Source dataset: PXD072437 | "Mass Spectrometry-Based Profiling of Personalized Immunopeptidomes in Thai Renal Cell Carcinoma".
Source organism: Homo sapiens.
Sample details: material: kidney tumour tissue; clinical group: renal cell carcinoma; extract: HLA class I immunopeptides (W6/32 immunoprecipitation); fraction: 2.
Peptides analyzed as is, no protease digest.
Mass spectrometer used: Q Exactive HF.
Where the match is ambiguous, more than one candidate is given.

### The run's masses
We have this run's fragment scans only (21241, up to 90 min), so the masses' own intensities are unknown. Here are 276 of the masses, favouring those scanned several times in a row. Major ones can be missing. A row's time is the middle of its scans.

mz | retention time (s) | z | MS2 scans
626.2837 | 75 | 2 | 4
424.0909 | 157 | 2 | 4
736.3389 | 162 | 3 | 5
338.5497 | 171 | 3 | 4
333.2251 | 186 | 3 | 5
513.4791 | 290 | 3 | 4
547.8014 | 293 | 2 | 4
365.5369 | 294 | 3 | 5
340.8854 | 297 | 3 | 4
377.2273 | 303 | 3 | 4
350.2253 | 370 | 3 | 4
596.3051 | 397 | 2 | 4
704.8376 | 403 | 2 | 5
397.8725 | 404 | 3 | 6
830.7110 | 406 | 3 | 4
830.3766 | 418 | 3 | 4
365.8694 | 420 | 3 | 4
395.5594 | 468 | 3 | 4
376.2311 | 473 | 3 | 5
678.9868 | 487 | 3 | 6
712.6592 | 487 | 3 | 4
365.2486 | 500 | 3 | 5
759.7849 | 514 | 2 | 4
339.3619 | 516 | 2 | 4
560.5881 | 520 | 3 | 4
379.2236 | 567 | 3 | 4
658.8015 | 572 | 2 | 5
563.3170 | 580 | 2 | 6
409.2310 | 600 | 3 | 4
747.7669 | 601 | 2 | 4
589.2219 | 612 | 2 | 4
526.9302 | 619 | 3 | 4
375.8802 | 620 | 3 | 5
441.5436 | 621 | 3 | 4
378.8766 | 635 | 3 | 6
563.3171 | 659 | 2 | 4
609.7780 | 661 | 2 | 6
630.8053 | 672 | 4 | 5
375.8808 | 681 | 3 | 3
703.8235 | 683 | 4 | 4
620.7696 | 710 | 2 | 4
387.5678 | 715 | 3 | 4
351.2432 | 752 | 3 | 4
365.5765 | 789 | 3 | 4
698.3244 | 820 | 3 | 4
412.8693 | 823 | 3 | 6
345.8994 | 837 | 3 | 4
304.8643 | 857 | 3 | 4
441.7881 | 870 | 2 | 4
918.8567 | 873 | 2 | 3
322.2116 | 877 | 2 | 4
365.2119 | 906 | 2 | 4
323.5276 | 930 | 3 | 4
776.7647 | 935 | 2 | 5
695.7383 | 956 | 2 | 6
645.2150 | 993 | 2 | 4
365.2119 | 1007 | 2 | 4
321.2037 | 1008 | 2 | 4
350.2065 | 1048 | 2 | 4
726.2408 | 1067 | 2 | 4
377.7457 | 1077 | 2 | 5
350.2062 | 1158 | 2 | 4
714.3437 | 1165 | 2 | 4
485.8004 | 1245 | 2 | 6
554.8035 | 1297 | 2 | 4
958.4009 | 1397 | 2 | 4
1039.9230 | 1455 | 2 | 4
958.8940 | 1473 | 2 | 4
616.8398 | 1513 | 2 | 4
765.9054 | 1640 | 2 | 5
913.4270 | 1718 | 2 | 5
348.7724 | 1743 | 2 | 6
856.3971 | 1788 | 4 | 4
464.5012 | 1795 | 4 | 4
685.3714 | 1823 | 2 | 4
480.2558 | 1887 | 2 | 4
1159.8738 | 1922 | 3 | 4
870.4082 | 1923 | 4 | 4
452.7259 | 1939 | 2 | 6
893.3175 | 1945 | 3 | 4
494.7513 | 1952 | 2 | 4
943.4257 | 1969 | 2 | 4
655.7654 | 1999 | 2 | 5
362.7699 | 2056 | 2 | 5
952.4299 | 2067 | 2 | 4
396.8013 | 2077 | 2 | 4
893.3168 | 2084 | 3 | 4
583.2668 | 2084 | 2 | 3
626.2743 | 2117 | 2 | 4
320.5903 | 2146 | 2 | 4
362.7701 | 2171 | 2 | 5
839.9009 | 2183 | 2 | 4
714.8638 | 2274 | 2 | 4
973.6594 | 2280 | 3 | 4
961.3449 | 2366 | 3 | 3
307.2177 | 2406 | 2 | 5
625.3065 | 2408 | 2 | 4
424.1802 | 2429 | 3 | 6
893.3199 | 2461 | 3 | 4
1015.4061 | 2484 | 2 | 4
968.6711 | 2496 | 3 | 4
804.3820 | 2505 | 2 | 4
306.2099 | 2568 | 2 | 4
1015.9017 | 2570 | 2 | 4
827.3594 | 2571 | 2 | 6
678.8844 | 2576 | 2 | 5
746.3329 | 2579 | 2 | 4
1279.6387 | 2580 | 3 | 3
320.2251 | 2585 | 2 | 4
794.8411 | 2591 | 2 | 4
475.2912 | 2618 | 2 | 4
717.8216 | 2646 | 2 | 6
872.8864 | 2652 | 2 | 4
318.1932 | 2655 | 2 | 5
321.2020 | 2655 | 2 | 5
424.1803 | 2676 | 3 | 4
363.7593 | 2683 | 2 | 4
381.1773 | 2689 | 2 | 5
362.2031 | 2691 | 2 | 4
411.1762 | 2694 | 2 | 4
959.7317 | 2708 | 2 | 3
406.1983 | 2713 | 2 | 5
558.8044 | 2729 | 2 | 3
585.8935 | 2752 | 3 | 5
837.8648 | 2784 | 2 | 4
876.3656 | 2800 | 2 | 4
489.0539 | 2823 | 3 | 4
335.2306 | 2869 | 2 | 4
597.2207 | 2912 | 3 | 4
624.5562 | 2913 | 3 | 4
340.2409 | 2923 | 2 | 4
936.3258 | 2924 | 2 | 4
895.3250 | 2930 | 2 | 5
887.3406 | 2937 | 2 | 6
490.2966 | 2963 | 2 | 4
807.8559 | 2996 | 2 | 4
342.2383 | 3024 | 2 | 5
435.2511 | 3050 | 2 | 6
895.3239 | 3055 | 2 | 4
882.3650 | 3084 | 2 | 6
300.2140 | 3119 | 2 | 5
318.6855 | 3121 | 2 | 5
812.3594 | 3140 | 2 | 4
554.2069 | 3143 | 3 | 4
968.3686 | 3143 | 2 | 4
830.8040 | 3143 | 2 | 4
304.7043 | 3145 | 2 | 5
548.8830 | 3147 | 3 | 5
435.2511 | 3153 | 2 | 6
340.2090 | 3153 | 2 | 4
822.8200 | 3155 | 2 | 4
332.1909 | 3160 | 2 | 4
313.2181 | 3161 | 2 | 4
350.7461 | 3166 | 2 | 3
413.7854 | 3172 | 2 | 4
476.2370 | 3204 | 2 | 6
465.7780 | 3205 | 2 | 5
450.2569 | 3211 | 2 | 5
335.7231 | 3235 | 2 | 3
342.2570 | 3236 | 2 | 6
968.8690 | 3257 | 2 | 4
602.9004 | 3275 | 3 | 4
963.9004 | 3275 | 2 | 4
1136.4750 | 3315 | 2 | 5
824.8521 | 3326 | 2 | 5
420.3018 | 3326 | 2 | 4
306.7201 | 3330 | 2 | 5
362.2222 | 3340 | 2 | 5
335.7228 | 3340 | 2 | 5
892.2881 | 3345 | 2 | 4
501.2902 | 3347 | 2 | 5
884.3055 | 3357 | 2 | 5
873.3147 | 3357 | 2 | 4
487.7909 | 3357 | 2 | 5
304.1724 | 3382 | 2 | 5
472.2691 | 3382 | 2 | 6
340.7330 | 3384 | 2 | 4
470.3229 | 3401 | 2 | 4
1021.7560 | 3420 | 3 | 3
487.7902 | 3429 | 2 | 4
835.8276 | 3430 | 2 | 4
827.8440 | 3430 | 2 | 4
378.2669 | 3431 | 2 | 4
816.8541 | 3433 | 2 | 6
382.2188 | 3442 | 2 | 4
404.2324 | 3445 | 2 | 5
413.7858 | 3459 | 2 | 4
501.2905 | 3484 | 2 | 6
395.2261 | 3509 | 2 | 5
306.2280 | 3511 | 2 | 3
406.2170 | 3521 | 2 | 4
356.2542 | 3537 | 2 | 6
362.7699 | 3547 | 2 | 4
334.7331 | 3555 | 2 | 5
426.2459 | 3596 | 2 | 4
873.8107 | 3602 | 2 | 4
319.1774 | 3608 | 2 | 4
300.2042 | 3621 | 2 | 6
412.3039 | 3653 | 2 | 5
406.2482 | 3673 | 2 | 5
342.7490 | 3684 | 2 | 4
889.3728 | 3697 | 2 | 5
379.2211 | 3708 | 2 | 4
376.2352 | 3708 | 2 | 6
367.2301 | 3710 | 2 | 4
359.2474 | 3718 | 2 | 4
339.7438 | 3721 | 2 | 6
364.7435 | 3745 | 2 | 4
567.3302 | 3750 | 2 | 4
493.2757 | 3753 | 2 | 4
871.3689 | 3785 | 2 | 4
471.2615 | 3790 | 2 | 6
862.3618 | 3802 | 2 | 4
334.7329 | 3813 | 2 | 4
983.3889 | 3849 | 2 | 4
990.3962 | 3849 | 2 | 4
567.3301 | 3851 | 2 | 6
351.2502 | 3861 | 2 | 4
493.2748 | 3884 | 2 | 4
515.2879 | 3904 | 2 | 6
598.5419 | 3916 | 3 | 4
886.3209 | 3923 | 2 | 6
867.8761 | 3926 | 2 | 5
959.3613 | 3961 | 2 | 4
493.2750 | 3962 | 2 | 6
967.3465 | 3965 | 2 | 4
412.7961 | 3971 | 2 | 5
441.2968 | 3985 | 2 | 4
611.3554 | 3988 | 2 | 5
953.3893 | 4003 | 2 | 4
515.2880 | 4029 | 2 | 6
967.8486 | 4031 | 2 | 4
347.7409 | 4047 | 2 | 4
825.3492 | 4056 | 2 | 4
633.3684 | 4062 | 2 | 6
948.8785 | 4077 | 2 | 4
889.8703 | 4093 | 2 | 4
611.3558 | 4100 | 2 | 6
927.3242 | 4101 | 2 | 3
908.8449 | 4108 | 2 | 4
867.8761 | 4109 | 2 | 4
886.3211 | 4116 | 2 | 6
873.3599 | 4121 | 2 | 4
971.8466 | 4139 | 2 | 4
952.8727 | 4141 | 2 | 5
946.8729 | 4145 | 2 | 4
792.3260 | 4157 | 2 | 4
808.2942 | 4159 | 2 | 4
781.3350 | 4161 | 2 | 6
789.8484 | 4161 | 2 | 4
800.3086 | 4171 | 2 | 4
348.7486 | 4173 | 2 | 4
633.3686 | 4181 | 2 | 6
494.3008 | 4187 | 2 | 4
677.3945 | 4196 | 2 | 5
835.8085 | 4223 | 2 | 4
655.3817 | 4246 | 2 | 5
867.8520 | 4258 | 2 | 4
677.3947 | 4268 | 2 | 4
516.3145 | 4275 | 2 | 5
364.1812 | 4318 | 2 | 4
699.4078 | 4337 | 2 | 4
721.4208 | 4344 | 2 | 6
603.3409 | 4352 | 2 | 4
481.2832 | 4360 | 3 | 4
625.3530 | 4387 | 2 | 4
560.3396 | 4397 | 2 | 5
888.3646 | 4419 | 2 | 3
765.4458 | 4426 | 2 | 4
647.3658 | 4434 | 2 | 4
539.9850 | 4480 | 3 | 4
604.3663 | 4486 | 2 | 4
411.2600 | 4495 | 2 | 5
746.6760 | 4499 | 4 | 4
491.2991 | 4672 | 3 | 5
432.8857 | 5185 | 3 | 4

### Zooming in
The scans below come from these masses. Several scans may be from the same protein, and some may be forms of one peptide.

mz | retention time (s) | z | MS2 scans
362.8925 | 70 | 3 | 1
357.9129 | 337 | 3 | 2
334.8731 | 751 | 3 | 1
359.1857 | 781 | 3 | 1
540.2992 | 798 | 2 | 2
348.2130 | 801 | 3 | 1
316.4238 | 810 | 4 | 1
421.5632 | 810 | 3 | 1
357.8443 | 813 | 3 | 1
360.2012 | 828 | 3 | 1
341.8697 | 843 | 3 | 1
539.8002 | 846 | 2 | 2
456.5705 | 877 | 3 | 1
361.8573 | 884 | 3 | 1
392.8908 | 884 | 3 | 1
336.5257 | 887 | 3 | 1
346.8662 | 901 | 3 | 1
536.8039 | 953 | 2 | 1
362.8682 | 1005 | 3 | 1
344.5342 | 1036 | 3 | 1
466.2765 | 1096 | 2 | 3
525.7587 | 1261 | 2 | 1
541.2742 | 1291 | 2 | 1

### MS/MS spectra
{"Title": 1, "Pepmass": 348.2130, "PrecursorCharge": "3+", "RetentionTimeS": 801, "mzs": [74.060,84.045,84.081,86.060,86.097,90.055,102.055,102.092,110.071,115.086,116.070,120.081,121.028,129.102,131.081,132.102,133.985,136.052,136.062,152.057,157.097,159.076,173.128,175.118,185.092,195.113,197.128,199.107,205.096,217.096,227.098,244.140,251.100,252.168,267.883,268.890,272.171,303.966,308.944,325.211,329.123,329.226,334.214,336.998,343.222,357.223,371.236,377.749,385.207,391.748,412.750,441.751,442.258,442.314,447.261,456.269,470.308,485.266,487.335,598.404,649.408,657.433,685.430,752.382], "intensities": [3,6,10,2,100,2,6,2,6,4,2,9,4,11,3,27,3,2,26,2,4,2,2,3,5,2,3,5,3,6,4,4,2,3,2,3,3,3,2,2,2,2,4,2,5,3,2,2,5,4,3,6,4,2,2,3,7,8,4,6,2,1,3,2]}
Best candidate: SRILKSPEI
Est. probability: 0.99
Assigned peaks:
m/z 84.045: imm(E-H2O)
m/z 84.081: imm(K-NH3)
m/z 86.097: imm(L/I)
m/z 102.055: imm(E)
m/z 132.102: y1
m/z 157.097: internal-SP-CO
m/z 185.092: internal-SP
m/z 244.140: b2
m/z 329.226: a3
m/z 334.214: b6-H2O 2+
m/z 343.222: b6 2+
m/z 357.223: b3
m/z 391.748: b7 2+
m/z 442.314: a4
m/z 447.261: b8-H2O 2+
m/z 456.269: b8 2+
m/z 470.308: b4
m/z 598.404: b5
m/z 685.430: b6

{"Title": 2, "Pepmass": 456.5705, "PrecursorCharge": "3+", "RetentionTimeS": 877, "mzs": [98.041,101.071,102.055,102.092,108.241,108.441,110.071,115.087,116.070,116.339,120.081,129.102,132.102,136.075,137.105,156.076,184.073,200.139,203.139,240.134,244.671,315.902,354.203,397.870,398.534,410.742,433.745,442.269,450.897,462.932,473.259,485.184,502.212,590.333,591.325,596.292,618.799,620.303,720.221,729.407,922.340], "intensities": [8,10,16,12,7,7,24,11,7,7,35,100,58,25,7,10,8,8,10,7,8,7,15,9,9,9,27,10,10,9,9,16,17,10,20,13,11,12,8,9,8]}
Best candidate: KEEDFKRMTAL
Est. probability: 0.99
Assigned peaks:
m/z 102.055: imm(E)
m/z 120.081: imm(F)
m/z 132.102: y1
m/z 203.139: y2
m/z 240.134: b2-H2O
m/z 433.745: y7 2+
m/z 450.897: p-NH3 3+
m/z 485.184: b4-NH3
m/z 502.212: b4
m/z 591.325: y5
m/z 618.799: b10 2+
m/z 620.303: y10 2+

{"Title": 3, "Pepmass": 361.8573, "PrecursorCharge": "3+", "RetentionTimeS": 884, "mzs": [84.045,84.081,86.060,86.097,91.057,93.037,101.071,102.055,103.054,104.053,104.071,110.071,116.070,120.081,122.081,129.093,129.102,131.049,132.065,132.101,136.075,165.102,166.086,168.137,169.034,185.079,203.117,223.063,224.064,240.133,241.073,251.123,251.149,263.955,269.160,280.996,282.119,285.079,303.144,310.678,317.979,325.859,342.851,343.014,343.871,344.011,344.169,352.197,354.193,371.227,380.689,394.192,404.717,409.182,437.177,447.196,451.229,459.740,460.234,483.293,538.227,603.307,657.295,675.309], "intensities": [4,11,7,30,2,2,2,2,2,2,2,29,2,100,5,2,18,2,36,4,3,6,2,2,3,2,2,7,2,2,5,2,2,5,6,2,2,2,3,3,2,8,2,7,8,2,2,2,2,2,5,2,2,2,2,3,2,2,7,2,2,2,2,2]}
Best candidate: FQTSHTLHL
Est. probability: 0.99
Assigned peaks:
m/z 84.045: imm(Q-NH3)
m/z 86.097: imm(L/I)
m/z 101.071: imm(Q)
m/z 110.071: imm(H)
m/z 120.081: imm(F)
m/z 132.101: y1
m/z 251.149: y2-H2O
m/z 269.160: y2
m/z 310.678: y5 2+
m/z 352.197: internal-HTL
m/z 354.193: y6 2+
m/z 404.717: y7 2+
m/z 459.740: y8-H2O 2+
m/z 460.234: y8-NH3 2+
m/z 483.293: y4

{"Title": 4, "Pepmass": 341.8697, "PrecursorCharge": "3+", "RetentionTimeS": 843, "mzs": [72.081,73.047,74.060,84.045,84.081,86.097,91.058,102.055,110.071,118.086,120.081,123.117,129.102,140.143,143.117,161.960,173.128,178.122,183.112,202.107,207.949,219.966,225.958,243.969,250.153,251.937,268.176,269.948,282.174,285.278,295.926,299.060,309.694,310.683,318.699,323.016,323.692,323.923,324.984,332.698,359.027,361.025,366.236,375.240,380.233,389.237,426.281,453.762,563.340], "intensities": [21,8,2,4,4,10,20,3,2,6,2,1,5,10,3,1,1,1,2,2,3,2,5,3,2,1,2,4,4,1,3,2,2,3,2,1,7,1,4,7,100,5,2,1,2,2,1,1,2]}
Best candidate: GRVLHTLEV
Est. probability: 0.98
Assigned peaks:
m/z 72.081: imm(V)
m/z 74.060: imm(T)
m/z 84.045: imm(E-H2O)
m/z 86.097: imm(L/I)
m/z 102.055: imm(E)
m/z 110.071: imm(H)
m/z 118.086: y1
m/z 282.174: b5 2+
m/z 323.692: b6-H2O 2+
m/z 332.698: b6 2+
m/z 380.233: b7-H2O 2+
m/z 389.237: b7 2+
m/z 426.281: b4
m/z 453.762: b8 2+
m/z 563.340: b5

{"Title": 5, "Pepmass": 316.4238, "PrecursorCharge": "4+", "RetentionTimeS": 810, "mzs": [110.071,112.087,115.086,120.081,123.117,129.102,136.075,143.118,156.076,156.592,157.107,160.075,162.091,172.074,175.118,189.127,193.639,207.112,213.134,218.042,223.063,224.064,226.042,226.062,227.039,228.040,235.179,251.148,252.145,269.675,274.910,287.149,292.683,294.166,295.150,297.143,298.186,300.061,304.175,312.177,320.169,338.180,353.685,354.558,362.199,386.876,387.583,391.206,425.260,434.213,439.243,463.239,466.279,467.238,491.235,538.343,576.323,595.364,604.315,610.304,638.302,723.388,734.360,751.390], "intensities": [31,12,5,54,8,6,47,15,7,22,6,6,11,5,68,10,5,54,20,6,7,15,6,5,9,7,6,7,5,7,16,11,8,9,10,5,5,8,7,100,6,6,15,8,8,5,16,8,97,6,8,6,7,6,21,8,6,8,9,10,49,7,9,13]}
Best candidate: SFRYNGLIHR
Est. probability: 0.99
Assigned peaks:
m/z 110.071: imm(H)
m/z 112.087: imm(R-NH3)
m/z 120.081: imm(F)
m/z 136.075: imm(Y)
m/z 156.592: y2 2+
m/z 157.107: y1-H2O
m/z 175.118: y1
m/z 207.112: a2
m/z 213.134: y3 2+
m/z 251.148: internal-IH
m/z 269.675: y4 2+
m/z 294.166: y2-H2O
m/z 295.150: y2-NH3
m/z 298.186: y5 2+
m/z 304.175: internal-FR
m/z 312.177: y2
m/z 320.169: internal-RY
m/z 391.206: b3
m/z 425.260: y3
m/z 434.213: internal-RYN
m/z 467.238: internal-FRY
m/z 491.235: internal-RYNG
m/z 538.343: y4
m/z 595.364: y5

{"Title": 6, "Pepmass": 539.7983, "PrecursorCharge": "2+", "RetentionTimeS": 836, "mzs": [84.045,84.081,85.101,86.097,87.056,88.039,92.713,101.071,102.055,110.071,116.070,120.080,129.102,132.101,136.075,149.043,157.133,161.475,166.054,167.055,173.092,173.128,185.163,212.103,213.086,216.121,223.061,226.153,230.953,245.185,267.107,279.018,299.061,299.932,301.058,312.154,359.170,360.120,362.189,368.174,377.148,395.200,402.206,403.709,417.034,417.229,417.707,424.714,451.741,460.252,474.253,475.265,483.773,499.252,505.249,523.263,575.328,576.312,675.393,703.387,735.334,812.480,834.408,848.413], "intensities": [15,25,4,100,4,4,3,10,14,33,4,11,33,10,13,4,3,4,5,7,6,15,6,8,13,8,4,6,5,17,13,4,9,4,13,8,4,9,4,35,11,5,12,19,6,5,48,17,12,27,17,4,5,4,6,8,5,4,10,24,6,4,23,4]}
Best candidate: HEKQPDVIL
Est. probability: 0.99
Assigned peaks:
m/z 84.045: imm(E-H2O)
m/z 84.081: imm(K-NH3)
m/z 86.097: imm(L/I)
m/z 88.039: imm(D)
m/z 101.071: imm(Q)
m/z 102.055: imm(E)
m/z 110.071: imm(H)
m/z 132.101: y1
m/z 213.086: internal-PD
m/z 245.185: y2
m/z 267.107: b2
m/z 312.154: internal-PDV
m/z 359.170: b6-H2O 2+
m/z 368.174: b6 2+
m/z 395.200: b3
m/z 417.707: b7 2+
m/z 474.253: b8 2+
m/z 505.249: b4-H2O
m/z 523.263: b4
m/z 735.334: b6
m/z 812.480: y7
m/z 834.408: b7

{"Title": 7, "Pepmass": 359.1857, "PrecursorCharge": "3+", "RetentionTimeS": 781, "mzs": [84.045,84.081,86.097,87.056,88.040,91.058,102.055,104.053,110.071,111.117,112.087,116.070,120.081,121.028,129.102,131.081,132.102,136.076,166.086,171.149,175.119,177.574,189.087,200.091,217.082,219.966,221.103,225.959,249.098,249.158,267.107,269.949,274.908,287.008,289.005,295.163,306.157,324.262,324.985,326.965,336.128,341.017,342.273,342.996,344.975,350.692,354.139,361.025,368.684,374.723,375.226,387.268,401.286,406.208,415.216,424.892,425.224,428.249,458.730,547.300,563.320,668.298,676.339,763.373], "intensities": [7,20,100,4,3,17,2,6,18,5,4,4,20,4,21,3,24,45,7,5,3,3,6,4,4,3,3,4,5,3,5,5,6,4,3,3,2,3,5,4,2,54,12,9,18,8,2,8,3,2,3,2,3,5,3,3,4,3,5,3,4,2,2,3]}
Best candidate: SEHGEKLYL
Est. probability: 0.98
Assigned peaks:
m/z 84.045: imm(E-H2O)
m/z 84.081: imm(K-NH3)
m/z 86.097: imm(L/I)
m/z 102.055: imm(E)
m/z 110.071: imm(H)
m/z 132.102: y1
m/z 136.076: imm(Y)
m/z 177.574: b3 2+
m/z 189.087: a2
m/z 217.082: b2
m/z 295.163: y2
m/z 336.128: b3-H2O
m/z 354.139: b3
m/z 428.249: internal-GEKL
m/z 668.298: b6
m/z 763.373: b7-H2O

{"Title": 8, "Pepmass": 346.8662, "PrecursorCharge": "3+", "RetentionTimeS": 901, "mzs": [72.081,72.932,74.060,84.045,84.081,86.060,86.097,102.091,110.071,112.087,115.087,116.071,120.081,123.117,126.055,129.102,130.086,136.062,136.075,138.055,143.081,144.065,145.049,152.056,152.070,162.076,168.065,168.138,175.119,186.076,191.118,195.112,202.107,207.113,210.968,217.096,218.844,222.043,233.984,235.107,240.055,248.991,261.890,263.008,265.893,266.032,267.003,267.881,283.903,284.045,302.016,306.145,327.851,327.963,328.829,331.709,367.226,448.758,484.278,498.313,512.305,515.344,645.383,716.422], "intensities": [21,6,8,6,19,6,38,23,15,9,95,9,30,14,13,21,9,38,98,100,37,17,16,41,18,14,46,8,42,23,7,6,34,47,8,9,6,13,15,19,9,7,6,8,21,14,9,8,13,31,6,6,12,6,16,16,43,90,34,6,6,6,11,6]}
Best candidate: AAYAFAIRR
Est. probability: 0.99
Assigned peaks:
m/z 86.097: imm(L/I)
m/z 112.087: imm(R-NH3)
m/z 115.087: a2
m/z 120.081: imm(F)
m/z 136.075: imm(Y)
m/z 143.081: b2
m/z 175.119: y1
m/z 207.113: internal-AY-CO
m/z 235.107: internal-AY
m/z 306.145: b3
m/z 331.709: y5 2+
m/z 367.226: y6 2+
m/z 448.758: y7 2+
m/z 484.278: y8 2+
m/z 498.313: y4-NH3
m/z 515.344: y4
m/z 645.383: y5-NH3
m/z 716.422: y6-NH3

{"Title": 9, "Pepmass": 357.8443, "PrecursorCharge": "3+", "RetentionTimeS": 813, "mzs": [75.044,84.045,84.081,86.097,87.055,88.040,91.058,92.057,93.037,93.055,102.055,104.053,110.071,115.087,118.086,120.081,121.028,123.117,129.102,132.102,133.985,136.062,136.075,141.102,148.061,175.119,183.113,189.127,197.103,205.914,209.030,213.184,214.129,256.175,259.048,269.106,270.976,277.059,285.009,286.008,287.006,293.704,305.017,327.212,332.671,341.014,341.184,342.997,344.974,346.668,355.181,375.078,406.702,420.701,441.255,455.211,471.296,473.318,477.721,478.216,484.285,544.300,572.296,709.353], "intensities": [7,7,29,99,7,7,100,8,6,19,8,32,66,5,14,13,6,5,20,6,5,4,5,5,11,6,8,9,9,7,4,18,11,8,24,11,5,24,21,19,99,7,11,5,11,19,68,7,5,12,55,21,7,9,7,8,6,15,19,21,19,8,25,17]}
Best candidate: GRLNMHMNV
Est. probability: 0.99
Assigned peaks:
m/z 86.097: imm(L/I)
m/z 87.055: imm(N)
m/z 104.053: imm(M)
m/z 110.071: imm(H)
m/z 118.086: y1
m/z 197.103: b2-NH3
m/z 214.129: b2
m/z 327.212: b3
m/z 346.668: b6-NH3 2+
m/z 355.181: b6 2+
m/z 420.701: b7 2+
m/z 441.255: b4
m/z 477.721: b8 2+
m/z 544.300: a5
m/z 572.296: b5
m/z 709.353: b6

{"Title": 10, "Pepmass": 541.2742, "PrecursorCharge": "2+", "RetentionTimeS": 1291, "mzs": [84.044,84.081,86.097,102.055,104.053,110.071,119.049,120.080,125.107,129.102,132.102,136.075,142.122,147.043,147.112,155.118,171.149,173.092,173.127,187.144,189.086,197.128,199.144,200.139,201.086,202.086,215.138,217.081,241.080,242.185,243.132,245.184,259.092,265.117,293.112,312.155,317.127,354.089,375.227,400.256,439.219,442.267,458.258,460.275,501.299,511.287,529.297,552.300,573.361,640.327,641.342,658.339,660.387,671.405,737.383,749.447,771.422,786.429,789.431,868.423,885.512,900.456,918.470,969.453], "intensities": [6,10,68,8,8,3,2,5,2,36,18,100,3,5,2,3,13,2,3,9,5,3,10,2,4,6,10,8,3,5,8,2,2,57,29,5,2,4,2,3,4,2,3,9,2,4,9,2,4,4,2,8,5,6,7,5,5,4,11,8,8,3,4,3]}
Best candidate: YEESLKAEL
Est. probability: 0.99
Assigned peaks:
m/z 84.044: imm(E-H2O)
m/z 84.081: imm(K-NH3)
m/z 86.097: imm(L/I)
m/z 102.055: imm(E)
m/z 132.102: y1
m/z 136.075: imm(Y)
m/z 173.092: internal-AE-CO
m/z 189.086: internal-ES-CO
m/z 200.139: internal-KA
m/z 201.086: internal-AE
m/z 217.081: internal-ES
m/z 241.080: internal-EE-H2O
m/z 242.185: internal-LK
m/z 243.132: y2-H2O
m/z 259.092: internal-EE
m/z 265.117: a2
m/z 293.112: b2
m/z 400.256: internal-SLKA
m/z 442.267: y4-H2O
m/z 458.258: internal-ESLK
m/z 460.275: y4
m/z 573.361: y5
m/z 660.387: y6
m/z 771.422: y7-H2O
m/z 789.431: y7
m/z 900.456: y8-H2O
m/z 918.470: y8

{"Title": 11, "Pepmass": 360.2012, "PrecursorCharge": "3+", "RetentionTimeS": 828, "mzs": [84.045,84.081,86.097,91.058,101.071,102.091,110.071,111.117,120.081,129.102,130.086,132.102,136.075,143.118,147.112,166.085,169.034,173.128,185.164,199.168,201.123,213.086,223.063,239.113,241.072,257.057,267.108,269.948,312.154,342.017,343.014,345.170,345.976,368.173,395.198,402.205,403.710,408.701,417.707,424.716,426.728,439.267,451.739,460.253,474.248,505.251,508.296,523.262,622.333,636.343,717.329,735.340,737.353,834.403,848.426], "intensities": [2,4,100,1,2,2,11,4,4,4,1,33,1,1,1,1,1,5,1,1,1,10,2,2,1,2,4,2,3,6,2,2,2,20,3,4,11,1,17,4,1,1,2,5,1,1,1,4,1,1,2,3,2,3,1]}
The same neutral mass as scan 6, in a different charge state and at about the same time. Shared peaks include scan 6's b3, b4, b6, b6 2+, b7, b7 2+, b8 2+ and y1.
Best candidate: HEKQPDVIL
Est. probability: 0.99
Assigned peaks:
m/z 84.045: imm(E-H2O)
m/z 84.081: imm(K-NH3)
m/z 86.097: imm(L/I)
m/z 101.071: imm(Q)
m/z 110.071: imm(H)
m/z 132.102: y1
m/z 213.086: internal-PD
m/z 239.113: a2
m/z 267.108: b2
m/z 312.154: internal-PDV
m/z 368.173: b6 2+
m/z 395.198: b3
m/z 408.701: b7-H2O 2+
m/z 417.707: b7 2+
m/z 474.248: b8 2+
m/z 505.251: b4-H2O
m/z 523.262: b4
m/z 717.329: b6-H2O
m/z 735.340: b6
m/z 834.403: b7

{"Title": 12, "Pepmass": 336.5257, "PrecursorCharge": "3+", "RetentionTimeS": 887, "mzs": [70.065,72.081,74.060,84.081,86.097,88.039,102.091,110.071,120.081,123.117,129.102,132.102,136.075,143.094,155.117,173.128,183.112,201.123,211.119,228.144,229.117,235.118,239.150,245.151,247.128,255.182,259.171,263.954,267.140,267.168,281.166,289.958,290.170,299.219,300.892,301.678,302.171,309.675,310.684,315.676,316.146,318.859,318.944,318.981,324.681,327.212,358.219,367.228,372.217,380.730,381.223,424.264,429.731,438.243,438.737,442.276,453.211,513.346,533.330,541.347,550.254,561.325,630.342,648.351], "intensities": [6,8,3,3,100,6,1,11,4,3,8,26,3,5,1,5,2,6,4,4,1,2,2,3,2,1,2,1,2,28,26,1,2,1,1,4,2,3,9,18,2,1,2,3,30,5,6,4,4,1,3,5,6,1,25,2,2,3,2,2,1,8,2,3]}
Best candidate: ARVPHSLDL
Est. probability: 0.99
Assigned peaks:
m/z 70.065: imm(P)
m/z 72.081: imm(V)
m/z 86.097: imm(L/I)
m/z 88.039: imm(D)
m/z 110.071: imm(H)
m/z 132.102: y1
m/z 173.128: internal-SL-CO
m/z 183.112: internal-SL-H2O
m/z 201.123: internal-SL
m/z 211.119: b2-NH3
m/z 228.144: b2
m/z 229.117: y2-H2O
m/z 235.118: internal-PH
m/z 247.128: y2
m/z 281.166: b5 2+
m/z 299.219: a3
m/z 315.676: b6-H2O 2+
m/z 324.681: b6 2+
m/z 327.212: b3
m/z 372.217: b7-H2O 2+
m/z 381.223: b7 2+
m/z 424.264: b4
m/z 429.731: b8-H2O 2+
m/z 438.737: b8 2+
m/z 453.211: internal-HSLD
m/z 533.330: a5
m/z 561.325: b5
m/z 630.342: b6-H2O
m/z 648.351: b6

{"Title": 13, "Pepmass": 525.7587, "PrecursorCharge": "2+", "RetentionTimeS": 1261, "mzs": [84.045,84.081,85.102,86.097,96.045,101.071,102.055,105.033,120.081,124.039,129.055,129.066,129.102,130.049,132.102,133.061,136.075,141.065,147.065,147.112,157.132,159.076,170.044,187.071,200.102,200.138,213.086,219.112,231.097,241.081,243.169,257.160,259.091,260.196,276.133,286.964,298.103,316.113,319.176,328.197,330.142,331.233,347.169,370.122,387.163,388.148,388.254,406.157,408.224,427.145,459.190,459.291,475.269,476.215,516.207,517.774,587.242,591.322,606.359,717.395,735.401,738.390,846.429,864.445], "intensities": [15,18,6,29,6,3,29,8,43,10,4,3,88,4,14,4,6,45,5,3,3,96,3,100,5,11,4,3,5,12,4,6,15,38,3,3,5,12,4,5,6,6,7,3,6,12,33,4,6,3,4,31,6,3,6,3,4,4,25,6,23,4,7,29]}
Best candidate: GEEEFAGAKL
Est. probability: 0.99
Assigned peaks:
m/z 84.045: imm(E-H2O)
m/z 84.081: imm(K-NH3)
m/z 86.097: imm(L/I)
m/z 101.071: internal-AG-CO
m/z 102.055: imm(E)
m/z 120.081: imm(F)
m/z 129.066: internal-AG
m/z 132.102: y1
m/z 159.076: a2
m/z 187.071: b2
m/z 200.102: internal-AGA
m/z 200.138: internal-AK
m/z 219.112: internal-FA
m/z 231.097: internal-EE-CO
m/z 241.081: internal-EE-H2O
m/z 243.169: y2-NH3
m/z 257.160: internal-GAK
m/z 259.091: internal-EE
m/z 260.196: y2
m/z 276.133: internal-FAG
m/z 298.103: b3-H2O
m/z 316.113: b3
m/z 328.197: internal-AGAK
m/z 331.233: y3
m/z 347.169: internal-FAGA
m/z 388.148: internal-EEF-H2O
m/z 388.254: y4
m/z 406.157: internal-EEF
m/z 427.145: b4-H2O
m/z 459.291: y5
m/z 606.359: y6
m/z 717.395: y7-H2O
m/z 735.401: y7
m/z 846.429: y8-H2O
m/z 864.445: y8

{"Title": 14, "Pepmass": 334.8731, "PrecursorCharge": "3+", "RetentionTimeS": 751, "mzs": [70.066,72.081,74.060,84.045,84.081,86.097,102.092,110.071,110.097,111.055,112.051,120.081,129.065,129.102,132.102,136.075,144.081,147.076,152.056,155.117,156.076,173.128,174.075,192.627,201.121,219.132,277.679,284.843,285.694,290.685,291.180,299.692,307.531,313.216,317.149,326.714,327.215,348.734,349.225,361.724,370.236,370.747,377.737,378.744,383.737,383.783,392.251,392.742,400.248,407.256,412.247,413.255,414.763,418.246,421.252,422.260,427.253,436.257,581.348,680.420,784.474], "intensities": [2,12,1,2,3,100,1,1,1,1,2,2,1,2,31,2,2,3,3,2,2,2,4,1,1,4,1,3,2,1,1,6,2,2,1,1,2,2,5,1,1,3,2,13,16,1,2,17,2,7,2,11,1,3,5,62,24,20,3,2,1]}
Best candidate: ARRLTVSSL
Est. probability: 0.98
Assigned peaks:
m/z 72.081: imm(V)
m/z 74.060: imm(T)
m/z 86.097: imm(L/I)
m/z 132.102: y1
m/z 192.627: b3 2+
m/z 201.121: y2-H2O
m/z 219.132: y2
m/z 290.685: b5-H2O 2+
m/z 291.180: b5-NH3 2+
m/z 299.692: b5 2+
m/z 349.225: b6 2+
m/z 383.737: b7-H2O 2+
m/z 392.742: b7 2+
m/z 427.253: b8-H2O 2+
m/z 436.257: b8 2+
m/z 581.348: b5-NH3
m/z 680.420: b6-NH3
m/z 784.474: b7

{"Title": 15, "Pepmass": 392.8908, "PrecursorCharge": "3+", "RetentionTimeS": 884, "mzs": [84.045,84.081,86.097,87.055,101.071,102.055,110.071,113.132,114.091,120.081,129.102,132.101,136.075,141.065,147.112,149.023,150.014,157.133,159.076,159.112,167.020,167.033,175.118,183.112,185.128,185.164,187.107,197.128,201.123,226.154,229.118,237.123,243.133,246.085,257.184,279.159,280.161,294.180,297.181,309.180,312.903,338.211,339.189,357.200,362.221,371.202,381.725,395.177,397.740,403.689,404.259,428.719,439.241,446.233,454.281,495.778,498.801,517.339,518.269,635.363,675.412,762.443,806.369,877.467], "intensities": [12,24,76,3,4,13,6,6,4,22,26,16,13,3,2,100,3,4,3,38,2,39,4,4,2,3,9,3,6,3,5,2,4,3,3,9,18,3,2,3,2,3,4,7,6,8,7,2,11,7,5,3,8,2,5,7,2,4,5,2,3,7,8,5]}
Best candidate: SVLDSSALKTR
Est. probability: 0.99
Assigned peaks:
m/z 84.081: imm(K-NH3)
m/z 86.097: imm(L/I)
m/z 159.112: a2
m/z 175.118: y1
m/z 187.107: b2
m/z 338.211: y6 2+
m/z 381.725: y7 2+
m/z 404.259: y3
m/z 439.241: y8 2+
m/z 495.778: y9 2+
m/z 517.339: y4
m/z 675.412: y6
m/z 762.443: y7
m/z 877.467: y8

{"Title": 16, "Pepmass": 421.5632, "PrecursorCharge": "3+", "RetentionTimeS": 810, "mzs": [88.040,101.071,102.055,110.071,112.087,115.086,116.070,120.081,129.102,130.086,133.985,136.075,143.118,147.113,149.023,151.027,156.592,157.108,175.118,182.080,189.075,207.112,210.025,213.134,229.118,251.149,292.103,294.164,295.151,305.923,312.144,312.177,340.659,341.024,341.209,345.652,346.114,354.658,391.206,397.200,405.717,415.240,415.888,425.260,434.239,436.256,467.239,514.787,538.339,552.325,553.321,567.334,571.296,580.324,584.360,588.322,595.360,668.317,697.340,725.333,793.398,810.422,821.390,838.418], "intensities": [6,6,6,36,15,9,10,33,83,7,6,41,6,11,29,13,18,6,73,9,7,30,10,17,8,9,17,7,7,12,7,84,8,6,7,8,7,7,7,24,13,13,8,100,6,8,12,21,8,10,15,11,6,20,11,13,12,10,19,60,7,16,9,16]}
The same neutral mass as scan 5, in a different charge state and at about the same time. Shared peaks include scan 5's b3, y1, y2, y2 2+, y3, y3 2+, y4 and y5.
Best candidate: SFRYNGLIHR
Est. probability: 0.99
Assigned peaks:
m/z 110.071: imm(H)
m/z 112.087: imm(R-NH3)
m/z 120.081: imm(F)
m/z 136.075: imm(Y)
m/z 156.592: y2 2+
m/z 157.108: y1-H2O
m/z 175.118: y1
m/z 207.112: a2
m/z 213.134: y3 2+
m/z 251.149: internal-IH
m/z 294.164: y2-H2O
m/z 295.151: y2-NH3
m/z 312.177: y2
m/z 354.658: b6-NH3 2+
m/z 391.206: b3
m/z 415.888: p-NH3 3+
m/z 425.260: y3
m/z 467.239: internal-FRY
m/z 514.787: y8 2+
m/z 538.339: y4
m/z 588.322: y9 2+
m/z 595.360: y5
m/z 668.317: b5
m/z 697.340: a6
m/z 725.333: b6
m/z 810.422: a7
m/z 821.390: b7-NH3
m/z 838.418: b7

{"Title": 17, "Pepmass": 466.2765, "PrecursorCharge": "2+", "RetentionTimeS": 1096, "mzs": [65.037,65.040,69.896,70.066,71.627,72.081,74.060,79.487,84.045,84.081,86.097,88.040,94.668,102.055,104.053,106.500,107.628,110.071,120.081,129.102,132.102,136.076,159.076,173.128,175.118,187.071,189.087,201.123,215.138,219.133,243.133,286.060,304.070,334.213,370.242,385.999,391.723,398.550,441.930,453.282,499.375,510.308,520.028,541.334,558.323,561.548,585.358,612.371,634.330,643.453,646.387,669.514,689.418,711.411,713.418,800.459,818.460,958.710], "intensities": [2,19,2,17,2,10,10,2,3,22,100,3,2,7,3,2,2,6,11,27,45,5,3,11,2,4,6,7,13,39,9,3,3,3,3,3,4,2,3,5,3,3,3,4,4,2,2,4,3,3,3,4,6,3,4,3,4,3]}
Best candidate: LEKGLATSL
Est. probability: 0.90
Competing matches: LEQKLTSI [0.05]
Assigned peaks (top candidate):
m/z 74.060: imm(T)
m/z 84.045: imm(E-H2O)
m/z 84.081: imm(K-NH3)
m/z 86.097: imm(L/I)
m/z 102.055: imm(E)
m/z 132.102: y1
m/z 189.087: internal-TS
m/z 201.123: y2-H2O
m/z 215.138: a2
m/z 219.133: y2
m/z 243.133: b2
m/z 370.242: internal-KGLA
m/z 391.723: b8-H2O 2+
m/z 541.334: b5
m/z 612.371: b6
m/z 689.418: y7
m/z 713.418: b7
m/z 818.460: y8

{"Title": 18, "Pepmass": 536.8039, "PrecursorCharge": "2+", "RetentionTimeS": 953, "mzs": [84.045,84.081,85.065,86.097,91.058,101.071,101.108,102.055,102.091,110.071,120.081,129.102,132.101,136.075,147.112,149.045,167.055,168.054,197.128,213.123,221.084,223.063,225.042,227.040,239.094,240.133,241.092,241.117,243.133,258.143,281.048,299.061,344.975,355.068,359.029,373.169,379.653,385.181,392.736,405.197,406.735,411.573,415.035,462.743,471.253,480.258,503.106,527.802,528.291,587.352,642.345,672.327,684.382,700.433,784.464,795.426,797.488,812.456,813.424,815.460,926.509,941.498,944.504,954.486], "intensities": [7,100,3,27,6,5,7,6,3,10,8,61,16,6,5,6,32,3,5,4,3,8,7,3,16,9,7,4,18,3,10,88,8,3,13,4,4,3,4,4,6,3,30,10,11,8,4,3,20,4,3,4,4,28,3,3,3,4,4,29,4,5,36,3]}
Best candidate: KEDIRAVEL
Est. probability: 0.99
Assigned peaks:
m/z 84.045: imm(E-H2O)
m/z 84.081: imm(K-NH3)
m/z 86.097: imm(L/I)
m/z 101.108: a1
m/z 102.055: imm(E)
m/z 132.101: y1
m/z 240.133: b2-H2O
m/z 241.117: b2-NH3
m/z 243.133: y2-H2O
m/z 258.143: b2
m/z 373.169: b3
m/z 406.735: b7 2+
m/z 462.743: b8-NH3 2+
m/z 471.253: b8 2+
m/z 527.802: p-H2O 2+
m/z 528.291: p-NH3 2+
m/z 587.352: y5
m/z 642.345: b5
m/z 700.433: y6
m/z 784.464: a7
m/z 795.426: b7-NH3
m/z 812.456: b7
m/z 815.460: y7
m/z 941.498: b8
m/z 944.504: y8

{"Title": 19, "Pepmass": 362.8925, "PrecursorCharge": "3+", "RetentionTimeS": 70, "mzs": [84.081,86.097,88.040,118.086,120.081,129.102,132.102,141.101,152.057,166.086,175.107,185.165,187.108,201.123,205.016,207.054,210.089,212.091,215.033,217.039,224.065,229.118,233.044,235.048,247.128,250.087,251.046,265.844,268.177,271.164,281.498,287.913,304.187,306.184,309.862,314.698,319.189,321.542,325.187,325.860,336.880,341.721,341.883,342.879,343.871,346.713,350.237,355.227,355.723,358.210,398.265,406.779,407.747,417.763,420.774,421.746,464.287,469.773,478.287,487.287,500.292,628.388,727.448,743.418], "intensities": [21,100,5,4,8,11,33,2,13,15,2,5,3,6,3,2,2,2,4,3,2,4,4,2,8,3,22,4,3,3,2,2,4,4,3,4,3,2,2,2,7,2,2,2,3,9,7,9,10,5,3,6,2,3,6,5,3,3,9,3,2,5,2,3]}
Best candidate: KRNTKVIDL
Est. probability: 0.99
Assigned peaks:
m/z 84.081: imm(K-NH3)
m/z 86.097: imm(L/I)
m/z 88.040: imm(D)
m/z 132.102: y1
m/z 229.118: y2-H2O
m/z 247.128: y2
m/z 268.177: b2-NH3
m/z 306.184: b5-NH3 2+
m/z 314.698: b5 2+
m/z 355.227: b6-H2O 2+
m/z 420.774: b7 2+
m/z 469.773: b8-NH3 2+
m/z 478.287: b8 2+
m/z 500.292: b4
m/z 628.388: b5

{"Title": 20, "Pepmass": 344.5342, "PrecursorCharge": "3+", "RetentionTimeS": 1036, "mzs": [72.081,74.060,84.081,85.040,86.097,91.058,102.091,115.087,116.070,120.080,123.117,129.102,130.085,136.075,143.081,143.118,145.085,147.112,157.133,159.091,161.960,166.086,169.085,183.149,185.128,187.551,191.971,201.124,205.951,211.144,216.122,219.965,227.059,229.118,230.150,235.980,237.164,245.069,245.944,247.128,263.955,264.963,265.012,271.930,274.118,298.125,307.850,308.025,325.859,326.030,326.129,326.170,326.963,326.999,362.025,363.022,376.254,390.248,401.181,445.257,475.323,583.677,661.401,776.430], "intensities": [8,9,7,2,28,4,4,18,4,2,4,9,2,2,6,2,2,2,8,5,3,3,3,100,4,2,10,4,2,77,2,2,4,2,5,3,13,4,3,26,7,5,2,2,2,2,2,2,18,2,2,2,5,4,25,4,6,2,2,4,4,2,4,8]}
Best candidate: AALDWVTKK
Est. probability: 0.99
Assigned peaks:
m/z 72.081: imm(V)
m/z 74.060: y1 2+
m/z 84.081: imm(K-NH3)
m/z 86.097: imm(L/I)
m/z 115.087: a2
m/z 129.102: y1-H2O
m/z 130.085: y1-NH3
m/z 143.081: b2
m/z 147.112: y1
m/z 159.091: imm(W)
m/z 376.254: y3
m/z 445.257: y7 2+
m/z 475.323: y4
m/z 661.401: y5
m/z 776.430: y6

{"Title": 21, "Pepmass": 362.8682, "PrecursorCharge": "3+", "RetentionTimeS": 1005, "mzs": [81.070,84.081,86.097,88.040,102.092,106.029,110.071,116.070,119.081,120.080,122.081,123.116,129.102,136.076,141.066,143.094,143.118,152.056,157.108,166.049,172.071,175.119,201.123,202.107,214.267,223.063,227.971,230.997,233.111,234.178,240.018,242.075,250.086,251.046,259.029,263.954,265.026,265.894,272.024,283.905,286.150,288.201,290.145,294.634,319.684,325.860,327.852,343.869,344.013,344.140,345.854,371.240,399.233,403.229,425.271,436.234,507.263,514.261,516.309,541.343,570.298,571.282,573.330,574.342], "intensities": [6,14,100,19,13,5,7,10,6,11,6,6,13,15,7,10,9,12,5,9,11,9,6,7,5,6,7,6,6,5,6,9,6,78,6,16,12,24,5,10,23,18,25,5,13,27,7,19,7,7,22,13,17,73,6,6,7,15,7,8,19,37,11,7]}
Best candidate: RELDGIDRI
Est. probability: 0.99
Assigned peaks:
m/z 86.097: imm(L/I)
m/z 88.040: imm(D)
m/z 286.150: b2
m/z 288.201: y2
m/z 371.240: a3
m/z 399.233: b3
m/z 403.229: y3
m/z 514.261: b4
m/z 516.309: y4
m/z 571.282: b5
m/z 573.330: y5

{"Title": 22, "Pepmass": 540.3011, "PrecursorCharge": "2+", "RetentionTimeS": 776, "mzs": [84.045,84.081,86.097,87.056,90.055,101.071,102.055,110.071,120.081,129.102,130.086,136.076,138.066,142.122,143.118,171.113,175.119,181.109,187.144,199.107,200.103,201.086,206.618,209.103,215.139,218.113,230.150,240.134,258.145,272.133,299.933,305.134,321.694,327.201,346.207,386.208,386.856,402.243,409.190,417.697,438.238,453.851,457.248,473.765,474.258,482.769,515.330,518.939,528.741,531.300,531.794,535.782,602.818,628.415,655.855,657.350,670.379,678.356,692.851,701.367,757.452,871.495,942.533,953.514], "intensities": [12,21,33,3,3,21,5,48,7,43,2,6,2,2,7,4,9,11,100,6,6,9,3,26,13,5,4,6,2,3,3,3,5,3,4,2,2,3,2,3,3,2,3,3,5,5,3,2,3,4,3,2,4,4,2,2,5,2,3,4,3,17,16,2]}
Best candidate: HANELLLNR
Est. probability: 0.99
Assigned peaks:
m/z 84.045: imm(E-H2O)
m/z 86.097: imm(L/I)
m/z 87.056: imm(N)
m/z 102.055: imm(E)
m/z 110.071: imm(H)
m/z 175.119: y1
m/z 181.109: a2
m/z 209.103: b2
m/z 272.133: y2-NH3
m/z 305.134: b3-H2O
m/z 402.243: y3
m/z 515.330: y4
m/z 531.300: p-H2O 2+
m/z 531.794: p-NH3 2+
m/z 628.415: y5
m/z 678.356: b6
m/z 757.452: y6
m/z 871.495: y7
m/z 942.533: y8

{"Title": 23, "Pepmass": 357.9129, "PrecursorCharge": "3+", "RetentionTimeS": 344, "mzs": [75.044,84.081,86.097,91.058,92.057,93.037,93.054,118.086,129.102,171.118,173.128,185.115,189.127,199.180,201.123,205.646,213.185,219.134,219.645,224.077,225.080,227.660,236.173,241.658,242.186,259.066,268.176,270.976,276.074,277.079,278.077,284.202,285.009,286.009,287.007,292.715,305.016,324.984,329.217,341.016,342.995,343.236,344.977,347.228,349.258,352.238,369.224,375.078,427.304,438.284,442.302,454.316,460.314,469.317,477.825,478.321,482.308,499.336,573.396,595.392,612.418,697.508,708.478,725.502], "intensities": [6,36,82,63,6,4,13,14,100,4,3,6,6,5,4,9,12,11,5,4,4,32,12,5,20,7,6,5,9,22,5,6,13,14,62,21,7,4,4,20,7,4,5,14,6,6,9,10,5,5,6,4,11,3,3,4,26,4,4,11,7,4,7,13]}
Best candidate: KRTLLIKTV
Est. probability: 0.99
Assigned peaks:
m/z 84.081: imm(K-NH3)
m/z 86.097: imm(L/I)
m/z 118.086: y1
m/z 185.115: b3-NH3 2+
m/z 201.123: y2-H2O
m/z 219.134: y2
m/z 241.658: b4-NH3 2+
m/z 268.176: b2-NH3
m/z 329.217: y3-H2O
m/z 343.236: internal-IKT
m/z 347.228: y3
m/z 352.238: p-NH3 3+
m/z 369.224: b3-NH3
m/z 427.304: b7 2+
m/z 442.302: y4-H2O
m/z 460.314: y4
m/z 469.317: b8-NH3 2+
m/z 477.825: b8 2+
m/z 482.308: b4-NH3
m/z 499.336: b4
m/z 573.396: y5
m/z 595.392: b5-NH3
m/z 612.418: b5
m/z 697.508: a6
m/z 708.478: b6-NH3
m/z 725.502: b6

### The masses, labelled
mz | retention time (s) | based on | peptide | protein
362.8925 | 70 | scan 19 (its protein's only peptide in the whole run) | KRNTKVIDL | PREPL (rests on one peptide)
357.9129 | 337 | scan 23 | KRTLLIKTV | VIM
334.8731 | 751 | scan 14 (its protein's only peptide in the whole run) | ARRLTVSSL | FLNA (rests on one peptide)
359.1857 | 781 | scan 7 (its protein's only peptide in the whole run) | SEHGEKLYL | NCK2 (rests on one peptide)
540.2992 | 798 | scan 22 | HANELLLNR | SLC3A1
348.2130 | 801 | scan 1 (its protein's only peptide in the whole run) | SRILKSPEI | RPL4 (rests on one peptide)
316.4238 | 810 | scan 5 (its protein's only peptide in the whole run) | SFRYNGLIHR | RPL28 (rests on one peptide)
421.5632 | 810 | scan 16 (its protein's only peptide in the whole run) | SFRYNGLIHR | RPL28 (rests on one peptide)
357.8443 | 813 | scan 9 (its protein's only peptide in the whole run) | GRLNMHMNV | APP (rests on one peptide)
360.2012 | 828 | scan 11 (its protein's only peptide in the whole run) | HEKQPDVIL | UTRN (rests on one peptide)
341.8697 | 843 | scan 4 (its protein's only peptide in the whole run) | GRVLHTLEV | MED12 (rests on one peptide)
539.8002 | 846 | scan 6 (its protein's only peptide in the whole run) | HEKQPDVIL | UTRN (rests on one peptide)
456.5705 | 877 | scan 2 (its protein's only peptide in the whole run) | KEEDFKRMTAL | CPT1A (rests on one peptide)
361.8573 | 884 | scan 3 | FQTSHTLHL | CCAR2
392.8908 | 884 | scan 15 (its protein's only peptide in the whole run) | SVLDSSALKTR | KIAA1671 (rests on one peptide)
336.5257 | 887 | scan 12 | ARVPHSLDL | HUWE1
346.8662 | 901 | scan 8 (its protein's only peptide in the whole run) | AAYAFAIRR | TUG1 (rests on one peptide)
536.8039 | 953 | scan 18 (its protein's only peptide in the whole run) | KEDIRAVEL | MTMR11 (rests on one peptide)
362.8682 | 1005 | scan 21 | RELDGIDRI | SLC3A1
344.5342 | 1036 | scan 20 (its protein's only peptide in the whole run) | AALDWVTKK | WDR46 (rests on one peptide)
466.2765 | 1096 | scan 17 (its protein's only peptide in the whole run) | LEKGLATSL | SPART (rests on one peptide)
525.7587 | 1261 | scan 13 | GEEEFAGAKL | CCAR2
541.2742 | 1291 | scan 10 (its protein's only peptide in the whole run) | YEESLKAEL | DDX60 (rests on one peptide)

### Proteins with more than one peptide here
- Scans 3 and 13: 2 peptides of Cell cycle and apoptosis regulator protein 2 (CCAR2, Q8N163). These scans cover residues 167-175 and 659-668 of its 923 residues.
- Scans 21 and 22: 2 peptides of Amino acid transporter heavy chain SLC3A1 (SLC3A1, Q07837). These scans cover residues 559-567 and 584-592 of its 685 residues.